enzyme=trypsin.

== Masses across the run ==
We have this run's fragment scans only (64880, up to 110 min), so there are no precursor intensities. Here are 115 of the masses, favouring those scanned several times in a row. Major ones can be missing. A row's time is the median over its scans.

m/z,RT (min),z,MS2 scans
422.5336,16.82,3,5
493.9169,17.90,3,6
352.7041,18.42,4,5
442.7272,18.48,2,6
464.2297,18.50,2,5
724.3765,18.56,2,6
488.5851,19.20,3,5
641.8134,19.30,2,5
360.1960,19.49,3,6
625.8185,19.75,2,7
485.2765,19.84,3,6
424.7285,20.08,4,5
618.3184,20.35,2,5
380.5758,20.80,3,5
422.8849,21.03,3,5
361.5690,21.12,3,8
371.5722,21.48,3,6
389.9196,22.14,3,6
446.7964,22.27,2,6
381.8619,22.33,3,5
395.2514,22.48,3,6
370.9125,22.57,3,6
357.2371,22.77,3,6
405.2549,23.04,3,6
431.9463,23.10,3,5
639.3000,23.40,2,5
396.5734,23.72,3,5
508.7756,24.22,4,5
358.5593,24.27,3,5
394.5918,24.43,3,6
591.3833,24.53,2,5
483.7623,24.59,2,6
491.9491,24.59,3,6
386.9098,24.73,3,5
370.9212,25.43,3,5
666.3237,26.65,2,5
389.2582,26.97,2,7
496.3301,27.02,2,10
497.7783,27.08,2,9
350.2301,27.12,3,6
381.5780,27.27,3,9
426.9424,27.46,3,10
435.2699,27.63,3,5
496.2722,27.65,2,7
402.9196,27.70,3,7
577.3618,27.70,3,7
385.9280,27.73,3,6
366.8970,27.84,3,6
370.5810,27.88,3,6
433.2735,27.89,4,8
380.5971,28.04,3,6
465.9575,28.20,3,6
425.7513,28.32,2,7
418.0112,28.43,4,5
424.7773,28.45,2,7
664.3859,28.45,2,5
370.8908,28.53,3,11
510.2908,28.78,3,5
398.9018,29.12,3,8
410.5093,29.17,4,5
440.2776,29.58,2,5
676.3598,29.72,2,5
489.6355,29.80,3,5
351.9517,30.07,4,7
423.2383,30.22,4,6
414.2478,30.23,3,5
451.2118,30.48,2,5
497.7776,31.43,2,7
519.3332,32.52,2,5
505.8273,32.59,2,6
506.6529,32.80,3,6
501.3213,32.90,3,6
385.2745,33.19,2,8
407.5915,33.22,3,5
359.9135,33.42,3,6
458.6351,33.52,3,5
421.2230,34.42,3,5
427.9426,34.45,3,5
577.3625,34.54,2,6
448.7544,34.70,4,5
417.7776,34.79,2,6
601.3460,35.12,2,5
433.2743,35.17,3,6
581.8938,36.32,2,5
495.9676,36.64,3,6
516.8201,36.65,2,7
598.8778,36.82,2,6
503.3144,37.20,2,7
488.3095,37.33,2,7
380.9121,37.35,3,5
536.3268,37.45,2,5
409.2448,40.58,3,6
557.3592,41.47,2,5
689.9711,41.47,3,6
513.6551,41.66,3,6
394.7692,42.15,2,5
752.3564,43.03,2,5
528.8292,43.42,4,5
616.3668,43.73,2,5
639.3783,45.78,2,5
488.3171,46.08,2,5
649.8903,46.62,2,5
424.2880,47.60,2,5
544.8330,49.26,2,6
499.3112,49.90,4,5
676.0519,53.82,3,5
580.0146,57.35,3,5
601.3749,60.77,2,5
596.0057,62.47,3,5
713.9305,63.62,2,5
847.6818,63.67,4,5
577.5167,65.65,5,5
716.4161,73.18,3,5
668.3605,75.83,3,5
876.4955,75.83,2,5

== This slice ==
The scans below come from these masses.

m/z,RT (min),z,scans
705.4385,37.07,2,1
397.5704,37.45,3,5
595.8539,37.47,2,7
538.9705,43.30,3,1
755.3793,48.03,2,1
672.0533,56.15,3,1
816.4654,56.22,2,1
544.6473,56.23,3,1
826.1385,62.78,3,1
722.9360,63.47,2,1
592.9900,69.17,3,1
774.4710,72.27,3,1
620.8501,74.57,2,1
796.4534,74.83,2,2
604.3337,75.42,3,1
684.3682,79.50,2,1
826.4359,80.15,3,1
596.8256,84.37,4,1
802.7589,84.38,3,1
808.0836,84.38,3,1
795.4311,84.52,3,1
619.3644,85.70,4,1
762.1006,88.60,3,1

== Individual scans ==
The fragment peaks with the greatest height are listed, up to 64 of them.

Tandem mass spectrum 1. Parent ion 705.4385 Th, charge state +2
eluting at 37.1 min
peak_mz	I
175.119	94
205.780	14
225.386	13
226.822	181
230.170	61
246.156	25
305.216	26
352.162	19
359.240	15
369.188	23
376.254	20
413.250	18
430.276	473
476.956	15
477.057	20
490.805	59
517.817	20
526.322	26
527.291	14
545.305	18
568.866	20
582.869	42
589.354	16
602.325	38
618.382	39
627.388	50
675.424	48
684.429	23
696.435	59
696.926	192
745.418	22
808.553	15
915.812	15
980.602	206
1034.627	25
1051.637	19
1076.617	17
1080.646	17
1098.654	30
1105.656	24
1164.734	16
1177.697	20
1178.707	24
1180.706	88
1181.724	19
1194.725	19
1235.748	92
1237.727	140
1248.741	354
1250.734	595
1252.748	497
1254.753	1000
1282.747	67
Potential peptides:
1. [TMTpro]-AK[TMTpro]GDALAR (0.99)
Assigned peaks: 175.119 (y1), 246.156 (y2), 359.240 (y3), 430.276 (y4), 545.305 (y5), 602.325 (y6), 1034.627 (y7), 517.817 (y7(2+)), 376.254 (b1), 808.553 (b2), 980.602 (b4), 490.805 (b4(2+)), 1051.637 (b5), 526.322 (b5(2+)), 582.869 (b6(2+)), 618.382 (b7(2+)), 413.250 (y4-NH3), 527.291 (y5-H2O), 696.435 (precursor-H2O(2+)), 696.926 (precursor-NH3(2+)), 305.216 (tag ion)

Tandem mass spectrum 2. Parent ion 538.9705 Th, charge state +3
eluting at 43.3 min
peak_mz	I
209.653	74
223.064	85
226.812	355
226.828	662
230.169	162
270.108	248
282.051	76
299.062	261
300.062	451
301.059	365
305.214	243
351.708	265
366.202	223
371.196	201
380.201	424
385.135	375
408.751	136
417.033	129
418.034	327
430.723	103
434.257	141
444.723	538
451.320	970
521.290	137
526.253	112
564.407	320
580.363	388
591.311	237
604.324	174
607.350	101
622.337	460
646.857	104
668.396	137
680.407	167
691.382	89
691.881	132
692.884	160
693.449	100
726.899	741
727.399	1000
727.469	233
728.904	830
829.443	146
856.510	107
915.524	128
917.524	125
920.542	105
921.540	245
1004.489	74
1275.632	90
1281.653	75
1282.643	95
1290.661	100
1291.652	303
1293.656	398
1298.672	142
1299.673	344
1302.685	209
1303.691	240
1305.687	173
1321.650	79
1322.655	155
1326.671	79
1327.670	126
Potential peptides:
1. [TMTpro]-ESTHEYLK[TMTpro] (0.99)
Assigned peaks: 451.320 (y1), 564.407 (y2), 727.469 (y3), 856.510 (y4), 434.257 (b1), 521.290 (b2), 622.337 (b3), 380.201 (b4(2+)), 444.723 (b5(2+)), 526.253 (b6(2+)), 604.324 (b3-H2O), 371.196 (b4-H2O(2+)), 305.214 (tag ion)

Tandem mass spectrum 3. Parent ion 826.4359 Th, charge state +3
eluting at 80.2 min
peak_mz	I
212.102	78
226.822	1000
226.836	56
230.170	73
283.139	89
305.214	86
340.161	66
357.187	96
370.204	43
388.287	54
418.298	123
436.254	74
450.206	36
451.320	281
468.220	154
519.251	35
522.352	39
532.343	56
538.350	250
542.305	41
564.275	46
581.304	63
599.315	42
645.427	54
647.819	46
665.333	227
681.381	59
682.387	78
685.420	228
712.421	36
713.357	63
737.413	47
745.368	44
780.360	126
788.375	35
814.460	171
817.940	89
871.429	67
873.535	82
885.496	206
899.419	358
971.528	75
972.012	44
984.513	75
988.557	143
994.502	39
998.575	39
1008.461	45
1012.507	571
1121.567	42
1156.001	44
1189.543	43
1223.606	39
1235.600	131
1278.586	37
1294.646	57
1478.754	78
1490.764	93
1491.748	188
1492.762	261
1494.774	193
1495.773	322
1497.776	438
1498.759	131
Potential peptides:
1. [TMTpro]-MYNGELPNAGQLAEFSK[TMTpro] (0.99)
Assigned peaks: 451.320 (y1), 538.350 (y2), 685.420 (y3), 814.460 (y4), 885.496 (y5), 998.575 (y6), 436.254 (b1), 599.315 (b2), 713.357 (b3), 899.419 (b5), 1012.507 (b6), 1223.606 (b8), 1294.646 (b9), 581.304 (b2-H2O), 994.502 (b6-H2O), 871.429 (a5), 984.513 (a6), 283.139 (internal-PNA), 340.161 (internal-PNAG), 370.204 (internal-AGQL), 468.220 (internal-PNAGQ), 305.214 (tag ion)

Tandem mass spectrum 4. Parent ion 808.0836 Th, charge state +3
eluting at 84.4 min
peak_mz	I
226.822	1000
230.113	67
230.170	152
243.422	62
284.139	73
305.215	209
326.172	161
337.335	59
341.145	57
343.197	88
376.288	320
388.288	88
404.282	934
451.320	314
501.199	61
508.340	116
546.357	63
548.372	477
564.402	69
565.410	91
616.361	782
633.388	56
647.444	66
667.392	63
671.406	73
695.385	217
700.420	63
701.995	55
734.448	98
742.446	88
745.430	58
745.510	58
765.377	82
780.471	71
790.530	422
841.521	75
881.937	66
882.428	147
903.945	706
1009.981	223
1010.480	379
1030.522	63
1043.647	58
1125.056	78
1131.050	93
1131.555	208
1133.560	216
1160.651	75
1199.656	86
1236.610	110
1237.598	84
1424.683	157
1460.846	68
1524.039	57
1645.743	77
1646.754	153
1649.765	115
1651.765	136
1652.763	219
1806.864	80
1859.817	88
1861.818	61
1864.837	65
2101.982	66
Potential peptides:
1. [TMTpro]-VPDPWVSTPEMVAYGK[TMTpro] with a potassium ion in place of a proton (+37.956 Da); the site is not settled (0.90)
Assigned peaks: 451.320 (y1), 508.340 (y2), 671.406 (y3), 742.446 (y4), 841.521 (y5), 1236.610 (y8), 1424.683 (y10), 1806.864 (y13), 903.945 (y13(2+)), 1009.981 (y15(2+)), 404.282 (b1), 616.361 (b3), 376.288 (a1), 305.215 (tag ion), 1010.480 (y15(2+) isotope)

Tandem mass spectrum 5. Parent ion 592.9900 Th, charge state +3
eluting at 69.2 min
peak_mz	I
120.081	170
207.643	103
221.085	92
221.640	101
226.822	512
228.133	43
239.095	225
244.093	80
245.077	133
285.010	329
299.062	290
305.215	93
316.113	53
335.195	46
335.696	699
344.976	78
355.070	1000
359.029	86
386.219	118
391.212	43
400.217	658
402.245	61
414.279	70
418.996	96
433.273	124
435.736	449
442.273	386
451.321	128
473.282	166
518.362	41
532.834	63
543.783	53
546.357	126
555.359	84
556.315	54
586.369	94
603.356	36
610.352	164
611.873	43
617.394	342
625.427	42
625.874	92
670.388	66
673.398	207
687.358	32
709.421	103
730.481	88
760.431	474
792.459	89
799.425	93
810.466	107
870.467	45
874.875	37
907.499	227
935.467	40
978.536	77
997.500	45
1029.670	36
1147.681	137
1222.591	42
Potential peptides:
1. [TMTpro]-HLDEAFSSLALNR (0.99)
Assigned peaks: 402.245 (y3), 473.282 (y4), 586.369 (y5), 673.398 (y6), 760.431 (y7), 907.499 (y8), 978.536 (y9), 442.273 (b1), 221.640 (b1(2+)), 555.359 (b2), 670.388 (b3), 335.696 (b3(2+)), 799.425 (b4), 400.217 (b4(2+)), 870.467 (b5), 435.736 (b5(2+)), 391.212 (b4-H2O(2+)), 543.783 (b7-H2O(2+)), 414.279 (a1), 228.133 (internal-LN), 245.077 (internal-DE), 316.113 (internal-DEA), 120.081 (imm F), 305.215 (tag ion)

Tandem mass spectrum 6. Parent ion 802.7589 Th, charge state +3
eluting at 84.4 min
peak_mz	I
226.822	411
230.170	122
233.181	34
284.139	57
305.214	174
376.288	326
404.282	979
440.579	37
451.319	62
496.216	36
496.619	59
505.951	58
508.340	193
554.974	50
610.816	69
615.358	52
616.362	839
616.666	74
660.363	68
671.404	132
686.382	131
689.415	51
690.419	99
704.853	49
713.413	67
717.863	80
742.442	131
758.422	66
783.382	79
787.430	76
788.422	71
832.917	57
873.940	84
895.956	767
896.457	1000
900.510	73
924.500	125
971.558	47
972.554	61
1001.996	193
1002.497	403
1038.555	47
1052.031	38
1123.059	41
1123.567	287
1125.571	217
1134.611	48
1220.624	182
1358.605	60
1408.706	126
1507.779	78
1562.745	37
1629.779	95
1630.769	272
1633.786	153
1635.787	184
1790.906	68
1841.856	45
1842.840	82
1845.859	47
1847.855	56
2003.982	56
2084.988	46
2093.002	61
Compared with scan 4, this peptide measures about 15.97 Da lighter. Recurring here: scan 4's b1, b3, y1, y2, y3 and y4. Moved by the same mass, divided by the ion's charge: that scan's y8 to 1220.624, y10 to 1408.706, y13 to 1790.906, y13(2+) to 895.956, y15(2+) to 1001.996.
Potential peptides:
1. [TMTpro]-VPDPWVSTPEMVAYGK[TMTpro] with a sodium ion in place of a proton (+21.982 Da) (unlocalised) (0.90)
Assigned peaks: 451.319 (y1), 508.340 (y2), 671.404 (y3), 742.442 (y4), 972.554 (y6), 1123.567 (y7), 1220.624 (y8), 610.816 (y8(2+)), 1408.706 (y10), 704.853 (y10(2+)), 1507.779 (y11), 1790.906 (y13), 895.956 (y13(2+)), 1001.996 (y15(2+)), 404.282 (b1), 616.362 (b3), 713.413 (b4), 376.288 (a1), 284.139 (internal-PW), 496.216 (internal-PDPW), 305.214 (tag ion), 896.457 (y13(2+) isotope), 1002.497 (y15(2+) isotope)

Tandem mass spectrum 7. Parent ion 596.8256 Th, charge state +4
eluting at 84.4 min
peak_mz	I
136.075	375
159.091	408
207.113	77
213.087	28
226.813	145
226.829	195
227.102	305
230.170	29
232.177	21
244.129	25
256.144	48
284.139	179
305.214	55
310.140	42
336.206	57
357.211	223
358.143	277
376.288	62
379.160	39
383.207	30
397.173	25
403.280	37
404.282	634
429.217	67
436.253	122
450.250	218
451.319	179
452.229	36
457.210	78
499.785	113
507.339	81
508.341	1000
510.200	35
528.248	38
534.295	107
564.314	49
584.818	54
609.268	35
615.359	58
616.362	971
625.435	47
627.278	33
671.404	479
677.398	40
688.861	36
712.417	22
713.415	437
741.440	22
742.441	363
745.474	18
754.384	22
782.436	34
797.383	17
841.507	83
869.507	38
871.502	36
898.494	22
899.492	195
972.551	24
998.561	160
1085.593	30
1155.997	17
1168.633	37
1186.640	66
Against scan 6, the neutral mass is about 21.98 Da lighter. Recurring here: that scan's b1, b3, b4, y1, y2, y3, y4 and y6.
Potential peptides:
1. [TMTpro]-VPDPWVSTPEMVAYGK[TMTpro] (0.99)
Assigned peaks: 451.319 (y1), 508.341 (y2), 671.404 (y3), 336.206 (y3(2+)), 742.441 (y4), 841.507 (y5), 972.551 (y6), 404.282 (b1), 616.362 (b3), 713.415 (b4), 899.492 (b5), 998.561 (b6), 1085.593 (b7), 1186.640 (b8), 1168.633 (b8-H2O), 376.288 (a1), 871.502 (a5), 213.087 (internal-PD), 227.102 (internal-PE), 256.144 (internal-PW-CO), 284.139 (internal-PW), 310.140 (internal-PDP), 358.143 (internal-PEM), 383.207 (internal-PWV), 457.210 (internal-PEMV), 528.248 (internal-PEMVA), 136.075 (imm Y), 159.091 (imm W), 305.214 (tag ion)

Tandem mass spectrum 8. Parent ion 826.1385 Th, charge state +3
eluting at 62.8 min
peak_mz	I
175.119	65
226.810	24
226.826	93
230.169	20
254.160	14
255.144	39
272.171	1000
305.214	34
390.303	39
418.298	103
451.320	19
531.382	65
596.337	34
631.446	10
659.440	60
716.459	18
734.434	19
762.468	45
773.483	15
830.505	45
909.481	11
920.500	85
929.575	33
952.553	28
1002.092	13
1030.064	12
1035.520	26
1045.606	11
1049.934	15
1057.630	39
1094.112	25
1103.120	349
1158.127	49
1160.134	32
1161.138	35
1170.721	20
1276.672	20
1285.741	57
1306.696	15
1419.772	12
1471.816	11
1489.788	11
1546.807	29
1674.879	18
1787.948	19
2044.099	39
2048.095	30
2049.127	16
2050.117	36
Potential peptides:
1. [TMTpro]-LIQGGGVQIDGEK[TMTpro]VSDPR (0.99)
Assigned peaks: 175.119 (y1), 272.171 (y2), 596.337 (y8(2+)), 1306.696 (y9), 1419.772 (y10), 909.481 (y15(2+)), 1030.064 (y17(2+)), 418.298 (b1), 531.382 (b2), 659.440 (b3), 716.459 (b4), 773.483 (b5), 830.505 (b6), 929.575 (b7), 1057.630 (b8), 1170.721 (b9), 1285.741 (b10), 1471.816 (b12), 952.553 (b13(2+)), 1002.092 (b14(2+)), 1045.606 (b15(2+)), 1103.120 (b16(2+)), 254.160 (y2-H2O), 255.144 (y2-NH3), 1094.112 (b16-H2O(2+)), 390.303 (a1), 631.446 (a3), 734.434 (internal-K[TMTpro]VSD), 305.214 (tag ion)

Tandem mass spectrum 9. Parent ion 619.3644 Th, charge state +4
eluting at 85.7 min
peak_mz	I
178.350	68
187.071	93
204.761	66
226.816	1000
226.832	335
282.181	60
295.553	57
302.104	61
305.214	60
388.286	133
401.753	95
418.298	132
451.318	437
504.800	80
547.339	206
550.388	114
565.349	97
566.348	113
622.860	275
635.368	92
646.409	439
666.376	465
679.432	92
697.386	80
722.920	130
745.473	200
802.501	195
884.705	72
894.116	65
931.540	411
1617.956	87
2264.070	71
Potential peptides:
1. [TMTpro]-IEVVGEVISDK[TMTpro]MDK[TMTpro] (0.99)
Assigned peaks: 451.318 (y1), 566.348 (y2), 697.386 (y3), 565.349 (y4(2+)), 622.860 (y5(2+)), 666.376 (y6(2+)), 722.920 (y7(2+)), 418.298 (b1), 547.339 (b2), 646.409 (b3), 745.473 (b4), 802.501 (b5), 931.540 (b6), 187.071 (internal-GE), 635.368 (internal-SDK[TMTpro]), 305.214 (tag ion)

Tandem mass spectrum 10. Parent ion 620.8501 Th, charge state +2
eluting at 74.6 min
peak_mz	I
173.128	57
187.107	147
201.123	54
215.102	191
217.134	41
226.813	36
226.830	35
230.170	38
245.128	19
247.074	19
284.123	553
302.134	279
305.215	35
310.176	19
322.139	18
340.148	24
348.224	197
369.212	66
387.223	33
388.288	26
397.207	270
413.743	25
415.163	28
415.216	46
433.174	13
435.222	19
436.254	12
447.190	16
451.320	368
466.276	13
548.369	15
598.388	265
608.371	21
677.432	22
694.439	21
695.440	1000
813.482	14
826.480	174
Potential peptides:
1. DVSIMPFK[TMTpro] (0.99)
Assigned peaks: 451.320 (y1), 598.388 (y2), 695.440 (y3), 826.480 (y4), 413.743 (y4(2+)), 215.102 (b2), 302.134 (b3), 415.216 (b4), 677.432 (y3-H2O), 284.123 (b3-H2O), 397.207 (b4-H2O), 187.107 (a2), 387.223 (a4), 173.128 (internal-SI-CO), 201.123 (internal-SI), 217.134 (internal-PF-CO), 245.128 (internal-PF), 305.215 (tag ion)

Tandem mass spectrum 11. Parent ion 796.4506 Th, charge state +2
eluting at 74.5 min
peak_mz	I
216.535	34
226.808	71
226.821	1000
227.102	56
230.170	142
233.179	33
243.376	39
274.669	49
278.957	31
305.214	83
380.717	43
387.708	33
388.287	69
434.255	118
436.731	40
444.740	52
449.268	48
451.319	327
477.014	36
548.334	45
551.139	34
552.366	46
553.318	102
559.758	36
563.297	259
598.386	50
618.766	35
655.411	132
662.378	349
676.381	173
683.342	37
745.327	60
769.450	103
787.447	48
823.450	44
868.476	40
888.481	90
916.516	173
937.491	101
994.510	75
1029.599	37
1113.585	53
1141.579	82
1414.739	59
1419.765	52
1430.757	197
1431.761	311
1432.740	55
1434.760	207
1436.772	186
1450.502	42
Potential peptides:
1. [TMTpro]-EEIFNGFK[TMTpro] (0.99)
Assigned peaks: 451.319 (y1), 598.386 (y2), 655.411 (y3), 769.450 (y4), 916.516 (y5), 1029.599 (y6), 434.255 (b1), 563.297 (b2), 676.381 (b3), 823.450 (b4), 937.491 (b5), 994.510 (b6), 1141.579 (b7), 1113.585 (a7), 787.447 (precursor-H2O(2+)), 305.214 (tag ion)

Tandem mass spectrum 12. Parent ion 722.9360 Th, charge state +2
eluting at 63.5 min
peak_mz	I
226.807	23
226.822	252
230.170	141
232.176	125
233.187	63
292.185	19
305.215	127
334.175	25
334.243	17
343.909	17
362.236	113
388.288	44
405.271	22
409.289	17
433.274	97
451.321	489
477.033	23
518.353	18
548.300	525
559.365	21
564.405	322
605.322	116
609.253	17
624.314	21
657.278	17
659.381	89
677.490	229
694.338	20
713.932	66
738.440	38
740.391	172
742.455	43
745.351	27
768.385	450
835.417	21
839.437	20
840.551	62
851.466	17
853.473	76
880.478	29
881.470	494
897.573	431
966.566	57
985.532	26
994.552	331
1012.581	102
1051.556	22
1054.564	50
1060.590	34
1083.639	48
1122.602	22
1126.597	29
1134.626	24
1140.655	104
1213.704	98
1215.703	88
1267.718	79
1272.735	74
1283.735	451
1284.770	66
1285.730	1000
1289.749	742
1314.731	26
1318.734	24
Potential peptides:
1. [TMTpro]-GADGYLLK[TMTpro] (0.99)
Assigned peaks: 451.321 (y1), 564.405 (y2), 677.490 (y3), 840.551 (y4), 897.573 (y5), 1083.639 (y7), 362.236 (b1), 433.274 (b2), 548.300 (b3), 605.322 (b4), 768.385 (b5), 881.470 (b6), 994.552 (b7), 334.243 (a1), 740.391 (a5), 853.473 (a6), 713.932 (precursor-H2O(2+)), 334.175 (internal-GYL), 305.215 (tag ion)

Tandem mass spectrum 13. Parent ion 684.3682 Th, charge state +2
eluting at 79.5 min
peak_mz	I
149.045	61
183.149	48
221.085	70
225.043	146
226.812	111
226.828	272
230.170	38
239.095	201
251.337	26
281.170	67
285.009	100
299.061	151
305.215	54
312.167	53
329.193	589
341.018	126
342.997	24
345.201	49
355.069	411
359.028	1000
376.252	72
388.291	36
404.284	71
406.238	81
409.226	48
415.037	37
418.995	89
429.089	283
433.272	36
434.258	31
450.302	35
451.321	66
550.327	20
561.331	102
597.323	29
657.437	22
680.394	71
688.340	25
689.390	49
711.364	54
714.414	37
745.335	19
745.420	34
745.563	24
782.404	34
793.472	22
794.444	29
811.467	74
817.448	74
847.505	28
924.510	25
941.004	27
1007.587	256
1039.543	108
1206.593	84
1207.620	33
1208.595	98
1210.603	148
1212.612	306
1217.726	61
Potential peptides:
1. [TMTpro]-VFELMDGPR (0.98)
Assigned peaks: 329.193 (y3), 688.340 (y6), 404.284 (b1), 680.394 (b3), 793.472 (b4), 924.510 (b5), 1039.543 (b6), 312.167 (y3-NH3), 305.215 (tag ion)

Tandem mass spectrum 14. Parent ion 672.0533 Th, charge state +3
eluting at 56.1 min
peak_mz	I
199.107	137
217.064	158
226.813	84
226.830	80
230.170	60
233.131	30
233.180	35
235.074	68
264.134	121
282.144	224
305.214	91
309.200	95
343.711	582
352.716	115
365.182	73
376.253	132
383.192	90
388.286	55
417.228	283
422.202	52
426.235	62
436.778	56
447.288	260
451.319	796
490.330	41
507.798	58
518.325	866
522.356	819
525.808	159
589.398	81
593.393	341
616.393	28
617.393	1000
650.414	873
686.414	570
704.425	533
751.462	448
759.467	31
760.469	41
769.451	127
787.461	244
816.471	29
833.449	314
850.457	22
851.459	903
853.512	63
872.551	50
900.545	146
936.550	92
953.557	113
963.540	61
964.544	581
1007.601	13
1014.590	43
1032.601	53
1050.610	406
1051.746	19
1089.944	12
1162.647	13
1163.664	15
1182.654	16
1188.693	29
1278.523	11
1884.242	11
Potential peptides:
1. [TMTpro]-AAAVSM[Oxidation]IPTTTGAAK[TMTpro] (0.99)
Assigned peaks: 451.319 (y1), 522.356 (y2), 593.393 (y3), 650.414 (y4), 751.462 (y5), 953.557 (y7), 1050.610 (y8), 525.808 (y8(2+)), 376.253 (b1), 447.288 (b2), 518.325 (b3), 617.393 (b4), 704.425 (b5), 851.459 (b6), 964.544 (b7), 1162.647 (b9), 1032.601 (y8-H2O), 686.414 (b5-H2O), 787.461 (b6-CH4SO), 833.449 (b6-H2O), 900.545 (b7-CH4SO), 490.330 (a3), 589.398 (a4), 936.550 (a7), 199.107 (internal-PT), 217.064 (internal-SM[Oxidation]-H2O), 235.074 (internal-SM[Oxidation]), 305.214 (tag ion)

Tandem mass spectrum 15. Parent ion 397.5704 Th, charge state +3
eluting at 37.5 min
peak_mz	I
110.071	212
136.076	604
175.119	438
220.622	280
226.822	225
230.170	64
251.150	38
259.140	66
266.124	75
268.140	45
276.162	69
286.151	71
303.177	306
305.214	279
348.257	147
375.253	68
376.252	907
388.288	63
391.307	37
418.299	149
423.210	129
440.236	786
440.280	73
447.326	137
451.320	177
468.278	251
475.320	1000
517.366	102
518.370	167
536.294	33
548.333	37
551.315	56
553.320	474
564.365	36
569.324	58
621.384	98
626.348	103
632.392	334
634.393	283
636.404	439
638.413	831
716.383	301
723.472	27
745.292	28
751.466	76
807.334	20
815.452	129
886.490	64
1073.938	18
Potential peptides:
1. [TMTpro]-AVYLHQR (0.99)
Assigned peaks: 175.119 (y1), 303.177 (y2), 440.236 (y3), 220.622 (y3(2+)), 553.320 (y4), 716.383 (y5), 815.452 (y6), 376.252 (b1), 475.320 (b2), 751.466 (b4), 286.151 (y2-NH3), 423.210 (y3-NH3), 536.294 (y4-NH3), 348.257 (a1), 447.326 (a2), 723.472 (a4), 251.150 (internal-LH), 266.124 (internal-HQ), 110.071 (imm H), 136.076 (imm Y), 305.214 (tag ion)

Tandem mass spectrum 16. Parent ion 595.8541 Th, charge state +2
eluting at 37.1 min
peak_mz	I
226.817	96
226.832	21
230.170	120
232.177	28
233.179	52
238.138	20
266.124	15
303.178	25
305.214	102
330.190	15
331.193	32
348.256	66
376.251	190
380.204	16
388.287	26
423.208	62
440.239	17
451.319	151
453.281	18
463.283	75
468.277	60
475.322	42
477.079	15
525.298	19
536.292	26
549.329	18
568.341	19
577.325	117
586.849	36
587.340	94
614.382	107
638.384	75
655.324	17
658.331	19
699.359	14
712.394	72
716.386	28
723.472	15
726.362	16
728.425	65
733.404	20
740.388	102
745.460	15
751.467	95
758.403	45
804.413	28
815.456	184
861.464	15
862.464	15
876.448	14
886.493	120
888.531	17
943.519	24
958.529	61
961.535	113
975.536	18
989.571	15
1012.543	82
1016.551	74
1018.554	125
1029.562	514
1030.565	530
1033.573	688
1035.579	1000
The same neutral mass as scan 15, at another charge and at about the same time. Recurring here: scan 15's b1, b2, b4, y2, y3, y5 and y6.
Potential peptides:
1. [TMTpro]-AVYLHQR (0.95)
Assigned peaks: 303.178 (y2), 440.239 (y3), 716.386 (y5), 815.456 (y6), 376.251 (b1), 475.322 (b2), 638.384 (b3), 751.467 (b4), 888.531 (b5), 423.208 (y3-NH3), 536.292 (y4-NH3), 699.359 (y5-NH3), 348.256 (a1), 723.472 (a4), 586.849 (precursor-H2O(2+)), 587.340 (precursor-NH3(2+)), 305.214 (tag ion)

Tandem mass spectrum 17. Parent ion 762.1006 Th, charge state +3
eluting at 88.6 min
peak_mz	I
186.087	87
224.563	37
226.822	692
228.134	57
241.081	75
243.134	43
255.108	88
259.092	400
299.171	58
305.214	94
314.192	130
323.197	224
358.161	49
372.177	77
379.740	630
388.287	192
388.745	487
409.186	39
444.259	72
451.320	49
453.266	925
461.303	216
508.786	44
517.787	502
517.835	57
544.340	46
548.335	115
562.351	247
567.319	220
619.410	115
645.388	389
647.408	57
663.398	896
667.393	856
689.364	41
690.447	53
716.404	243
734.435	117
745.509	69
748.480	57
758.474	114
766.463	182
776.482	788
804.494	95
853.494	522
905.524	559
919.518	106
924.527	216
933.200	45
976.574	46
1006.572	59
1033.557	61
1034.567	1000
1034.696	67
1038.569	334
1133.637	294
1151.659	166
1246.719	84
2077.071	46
Potential peptides:
1. [TMTpro]-GVTTIEEVLNASVK[TMTpro]DT (0.99)
Assigned peaks: 667.393 (y3), 766.463 (y4), 853.494 (y5), 924.527 (y6), 1038.569 (y7), 1151.659 (y8), 461.303 (b2), 562.351 (b3), 663.398 (b4), 776.482 (b5), 905.524 (b6), 1034.567 (b7), 1133.637 (b8), 1246.719 (b9), 544.340 (b3-H2O), 645.388 (b4-H2O), 758.474 (b5-H2O), 1006.572 (a7), 186.087 (internal-NA), 228.134 (internal-LN), 241.081 (internal-EE-H2O), 243.134 (internal-IE), 259.092 (internal-EE), 299.171 (internal-LNA), 358.161 (internal-EEV), 372.177 (internal-IEE), 548.335 (internal-K[TMTpro]D), 619.410 (internal-SVK[TMTpro]), 647.408 (internal-VK[TMTpro]D), 690.447 (internal-ASVK[TMTpro]), 734.435 (internal-SVK[TMTpro]D), 305.214 (tag ion)

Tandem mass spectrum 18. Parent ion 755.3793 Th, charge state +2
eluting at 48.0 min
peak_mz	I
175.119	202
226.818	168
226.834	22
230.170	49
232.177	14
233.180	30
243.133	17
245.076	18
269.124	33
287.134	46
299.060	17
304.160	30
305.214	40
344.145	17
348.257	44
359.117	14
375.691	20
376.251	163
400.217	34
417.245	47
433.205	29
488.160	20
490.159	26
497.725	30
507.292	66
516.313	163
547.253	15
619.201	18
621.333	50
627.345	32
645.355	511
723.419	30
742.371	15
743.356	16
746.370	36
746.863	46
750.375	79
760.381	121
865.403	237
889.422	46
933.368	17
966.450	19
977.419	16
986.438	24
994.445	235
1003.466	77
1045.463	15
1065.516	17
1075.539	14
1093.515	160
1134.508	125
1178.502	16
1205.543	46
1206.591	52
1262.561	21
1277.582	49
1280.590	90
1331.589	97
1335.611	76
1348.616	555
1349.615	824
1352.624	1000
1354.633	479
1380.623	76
Potential peptides:
1. [TMTpro]-AMNEDEVIER (0.99)
Assigned peaks: 175.119 (y1), 304.160 (y2), 417.245 (y3), 516.313 (y4), 645.355 (y5), 760.381 (y6), 889.422 (y7), 1003.466 (y8), 1134.508 (y9), 376.251 (b1), 507.292 (b2), 621.333 (b3), 750.375 (b4), 865.403 (b5), 994.445 (b6), 1093.515 (b7), 1206.591 (b8), 287.134 (y2-NH3), 400.217 (y3-NH3), 627.345 (y5-H2O), 742.371 (y6-H2O), 743.356 (y6-NH3), 986.438 (y8-NH3), 977.419 (b6-NH3), 348.257 (a1), 966.450 (a6), 1065.516 (a7), 746.370 (precursor-H2O(2+)), 746.863 (precursor-NH3(2+)), 344.145 (internal-DEV), 359.117 (internal-NED), 488.160 (internal-NEDE), 490.159 (internal-MNED), 305.214 (tag ion)

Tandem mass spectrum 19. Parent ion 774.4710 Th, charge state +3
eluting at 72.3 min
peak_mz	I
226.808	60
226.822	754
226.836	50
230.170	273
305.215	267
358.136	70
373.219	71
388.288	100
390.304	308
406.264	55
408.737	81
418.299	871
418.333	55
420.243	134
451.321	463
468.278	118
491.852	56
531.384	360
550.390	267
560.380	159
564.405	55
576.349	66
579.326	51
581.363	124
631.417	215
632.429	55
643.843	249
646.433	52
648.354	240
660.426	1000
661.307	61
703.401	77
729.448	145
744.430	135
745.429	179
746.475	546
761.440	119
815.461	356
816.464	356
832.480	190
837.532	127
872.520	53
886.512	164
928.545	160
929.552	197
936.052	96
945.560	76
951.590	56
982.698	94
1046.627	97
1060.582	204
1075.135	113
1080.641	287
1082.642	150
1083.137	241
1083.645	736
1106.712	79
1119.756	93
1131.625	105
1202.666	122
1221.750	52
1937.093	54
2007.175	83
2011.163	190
Potential peptides:
1. [TMTpro]-DIDLALDAAHK[TMTpro]VK[TMTpro] (0.99)
Assigned peaks: 451.321 (y1), 550.390 (y2), 982.698 (y3), 491.852 (y3(2+)), 1119.756 (y4), 560.380 (y4(2+)), 631.417 (y6(2+)), 837.532 (y10(2+)), 951.590 (y12(2+)), 420.243 (b1), 648.354 (b3), 761.440 (b4), 832.480 (b5), 945.560 (b6), 1060.582 (b7), 1131.625 (b8), 1202.666 (b9), 886.512 (b11(2+)), 936.052 (b12(2+)), 305.215 (tag ion)

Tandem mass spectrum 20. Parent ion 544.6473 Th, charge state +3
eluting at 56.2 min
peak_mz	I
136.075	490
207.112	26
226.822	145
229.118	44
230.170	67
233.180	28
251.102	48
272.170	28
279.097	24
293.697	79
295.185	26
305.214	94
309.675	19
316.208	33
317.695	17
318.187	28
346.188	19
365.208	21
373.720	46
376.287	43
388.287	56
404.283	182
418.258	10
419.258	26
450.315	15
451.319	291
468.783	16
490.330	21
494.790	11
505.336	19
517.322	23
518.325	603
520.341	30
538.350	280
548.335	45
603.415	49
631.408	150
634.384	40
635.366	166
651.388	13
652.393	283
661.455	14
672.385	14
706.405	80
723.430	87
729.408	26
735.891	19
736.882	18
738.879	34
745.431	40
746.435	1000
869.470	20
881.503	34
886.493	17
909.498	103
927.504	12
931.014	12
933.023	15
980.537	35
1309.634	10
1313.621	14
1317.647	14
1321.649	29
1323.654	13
Potential peptides:
1. [TMTpro]-VNIDYANSK[TMTpro] (0.99)
Assigned peaks: 451.319 (y1), 538.350 (y2), 652.393 (y3), 723.430 (y4), 886.493 (y5), 404.283 (b1), 518.325 (b2), 631.408 (b3), 746.435 (b4), 909.498 (b5), 980.537 (b6), 520.341 (y2-H2O), 634.384 (y3-H2O), 635.366 (y3-NH3), 317.695 (y3-H2O(2+)), 318.187 (y3-NH3(2+)), 706.405 (y4-NH3), 869.470 (y5-NH3), 729.408 (b4-NH3), 376.287 (a1), 490.330 (a2), 603.415 (a3), 881.503 (a5), 229.118 (internal-ID), 251.102 (internal-DY-CO), 279.097 (internal-DY), 136.075 (imm Y), 305.214 (tag ion)

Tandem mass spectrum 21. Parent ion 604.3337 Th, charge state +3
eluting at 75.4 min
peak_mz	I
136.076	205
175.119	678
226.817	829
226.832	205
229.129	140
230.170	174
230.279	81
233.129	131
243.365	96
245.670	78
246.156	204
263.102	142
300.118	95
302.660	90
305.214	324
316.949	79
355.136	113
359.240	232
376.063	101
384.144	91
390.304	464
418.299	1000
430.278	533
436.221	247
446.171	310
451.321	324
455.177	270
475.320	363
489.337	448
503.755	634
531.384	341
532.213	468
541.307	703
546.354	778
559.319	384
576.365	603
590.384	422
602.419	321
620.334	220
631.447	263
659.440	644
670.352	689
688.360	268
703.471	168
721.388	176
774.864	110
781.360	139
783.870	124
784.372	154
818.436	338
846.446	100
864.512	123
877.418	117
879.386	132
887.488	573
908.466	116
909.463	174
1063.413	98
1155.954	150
Potential peptides:
1. [TMTpro]-IIAFDEPTSSLSAR (0.99)
Assigned peaks: 175.119 (y1), 246.156 (y2), 620.334 (y6), 721.388 (y7), 818.436 (y8), 418.299 (b1), 531.384 (b2), 602.419 (b3), 864.512 (b5), 229.129 (y2-NH3), 390.304 (a1), 305.214 (tag ion)

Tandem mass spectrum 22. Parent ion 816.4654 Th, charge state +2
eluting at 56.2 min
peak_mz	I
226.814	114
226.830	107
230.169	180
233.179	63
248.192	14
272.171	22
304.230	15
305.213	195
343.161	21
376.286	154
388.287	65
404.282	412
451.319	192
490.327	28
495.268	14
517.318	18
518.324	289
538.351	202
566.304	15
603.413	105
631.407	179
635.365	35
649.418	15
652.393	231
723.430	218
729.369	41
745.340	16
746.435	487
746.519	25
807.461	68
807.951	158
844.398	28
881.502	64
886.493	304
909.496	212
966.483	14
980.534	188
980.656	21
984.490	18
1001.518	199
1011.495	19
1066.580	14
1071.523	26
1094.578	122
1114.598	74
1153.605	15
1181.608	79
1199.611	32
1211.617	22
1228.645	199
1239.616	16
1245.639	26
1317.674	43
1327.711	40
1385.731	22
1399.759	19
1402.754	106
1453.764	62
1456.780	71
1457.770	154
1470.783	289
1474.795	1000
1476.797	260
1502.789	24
The same neutral mass as scan 20, in a different charge state and at about the same time. Recurring here: scan 20's b4, b5, b6, y1, y2, y3, y4 and y5.
Potential peptides:
1. [TMTpro]-VNIDYANSK[TMTpro] (0.99)
Assigned peaks: 451.319 (y1), 538.351 (y2), 652.393 (y3), 723.430 (y4), 886.493 (y5), 1001.518 (y6), 1114.598 (y7), 1228.645 (y8), 404.282 (b1), 518.324 (b2), 631.407 (b3), 746.435 (b4), 909.496 (b5), 980.534 (b6), 1094.578 (b7), 1181.608 (b8), 635.365 (y3-NH3), 984.490 (y6-NH3), 1211.617 (y8-NH3), 376.286 (a1), 490.327 (a2), 603.413 (a3), 881.502 (a5), 1066.580 (a7), 807.461 (precursor-H2O(2+)), 807.951 (precursor-NH3(2+)), 343.161 (internal-NID), 305.213 (tag ion)

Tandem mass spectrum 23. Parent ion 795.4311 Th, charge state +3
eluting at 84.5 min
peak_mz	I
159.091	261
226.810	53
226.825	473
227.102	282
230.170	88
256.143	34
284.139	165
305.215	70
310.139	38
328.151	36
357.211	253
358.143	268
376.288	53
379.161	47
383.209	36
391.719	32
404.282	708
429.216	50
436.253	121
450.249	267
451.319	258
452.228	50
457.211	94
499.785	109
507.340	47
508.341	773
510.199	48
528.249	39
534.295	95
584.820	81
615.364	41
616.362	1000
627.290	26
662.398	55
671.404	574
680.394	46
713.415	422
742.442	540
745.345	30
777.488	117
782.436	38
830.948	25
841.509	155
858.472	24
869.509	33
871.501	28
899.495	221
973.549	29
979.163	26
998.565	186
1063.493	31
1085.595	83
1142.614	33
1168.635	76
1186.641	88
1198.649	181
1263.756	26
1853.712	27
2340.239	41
The same neutral mass as scan 7, in a different charge state and at about the same time. Shared peaks include scan 7's b6, b7, b8, y1, y2, y3, y4 and y5.
Potential peptides:
1. [TMTpro]-VPDPWVSTPEMVAYGK[TMTpro] (0.99)
Assigned peaks: 451.319 (y1), 508.341 (y2), 671.404 (y3), 742.442 (y4), 841.509 (y5), 1198.649 (y8), 404.282 (b1), 616.362 (b3), 713.415 (b4), 899.495 (b5), 998.565 (b6), 1085.595 (b7), 1186.641 (b8), 1168.635 (b8-H2O), 376.288 (a1), 871.501 (a5), 227.102 (internal-PE), 256.143 (internal-PW-CO), 284.139 (internal-PW), 310.139 (internal-PDP), 328.151 (internal-TPE), 358.143 (internal-PEM), 383.209 (internal-PWV), 457.211 (internal-PEMV), 528.249 (internal-PEMVA), 159.091 (imm W), 305.215 (tag ion)

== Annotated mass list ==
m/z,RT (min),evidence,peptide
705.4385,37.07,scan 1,[TMTpro]-AK[TMTpro]GDALAR
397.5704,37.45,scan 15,[TMTpro]-AVYLHQR
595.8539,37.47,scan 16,[TMTpro]-AVYLHQR
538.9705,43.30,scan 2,[TMTpro]-ESTHEYLK[TMTpro]
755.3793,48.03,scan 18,[TMTpro]-AMNEDEVIER
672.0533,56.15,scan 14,[TMTpro]-AAAVSM[Oxidation]IPTTTGAAK[TMTpro]
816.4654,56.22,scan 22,[TMTpro]-VNIDYANSK[TMTpro]
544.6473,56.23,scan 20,[TMTpro]-VNIDYANSK[TMTpro]
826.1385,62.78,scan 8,[TMTpro]-LIQGGGVQIDGEK[TMTpro]VSDPR
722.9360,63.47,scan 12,[TMTpro]-GADGYLLK[TMTpro]
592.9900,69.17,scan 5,[TMTpro]-HLDEAFSSLALNR
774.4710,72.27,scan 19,[TMTpro]-DIDLALDAAHK[TMTpro]VK[TMTpro]
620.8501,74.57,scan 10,DVSIMPFK[TMTpro]
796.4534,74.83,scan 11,[TMTpro]-EEIFNGFK[TMTpro]
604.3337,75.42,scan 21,[TMTpro]-IIAFDEPTSSLSAR
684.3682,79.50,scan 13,[TMTpro]-VFELMDGPR
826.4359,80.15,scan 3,[TMTpro]-MYNGELPNAGQLAEFSK[TMTpro]
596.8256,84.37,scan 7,[TMTpro]-VPDPWVSTPEMVAYGK[TMTpro]
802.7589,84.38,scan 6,"[TMTpro]-VPDPWVSTPEMVAYGK[TMTpro] plus a sodium ion in place of a proton (+21.982 Da), site not determined"
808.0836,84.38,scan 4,[TMTpro]-VPDPWVSTPEMVAYGK[TMTpro] with a potassium ion in place of a proton (+37.956 Da) (unlocalised)
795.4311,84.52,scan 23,[TMTpro]-VPDPWVSTPEMVAYGK[TMTpro]
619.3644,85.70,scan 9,[TMTpro]-IEVVGEVISDK[TMTpro]MDK[TMTpro]
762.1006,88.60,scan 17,[TMTpro]-GVTTIEEVLNASVK[TMTpro]DT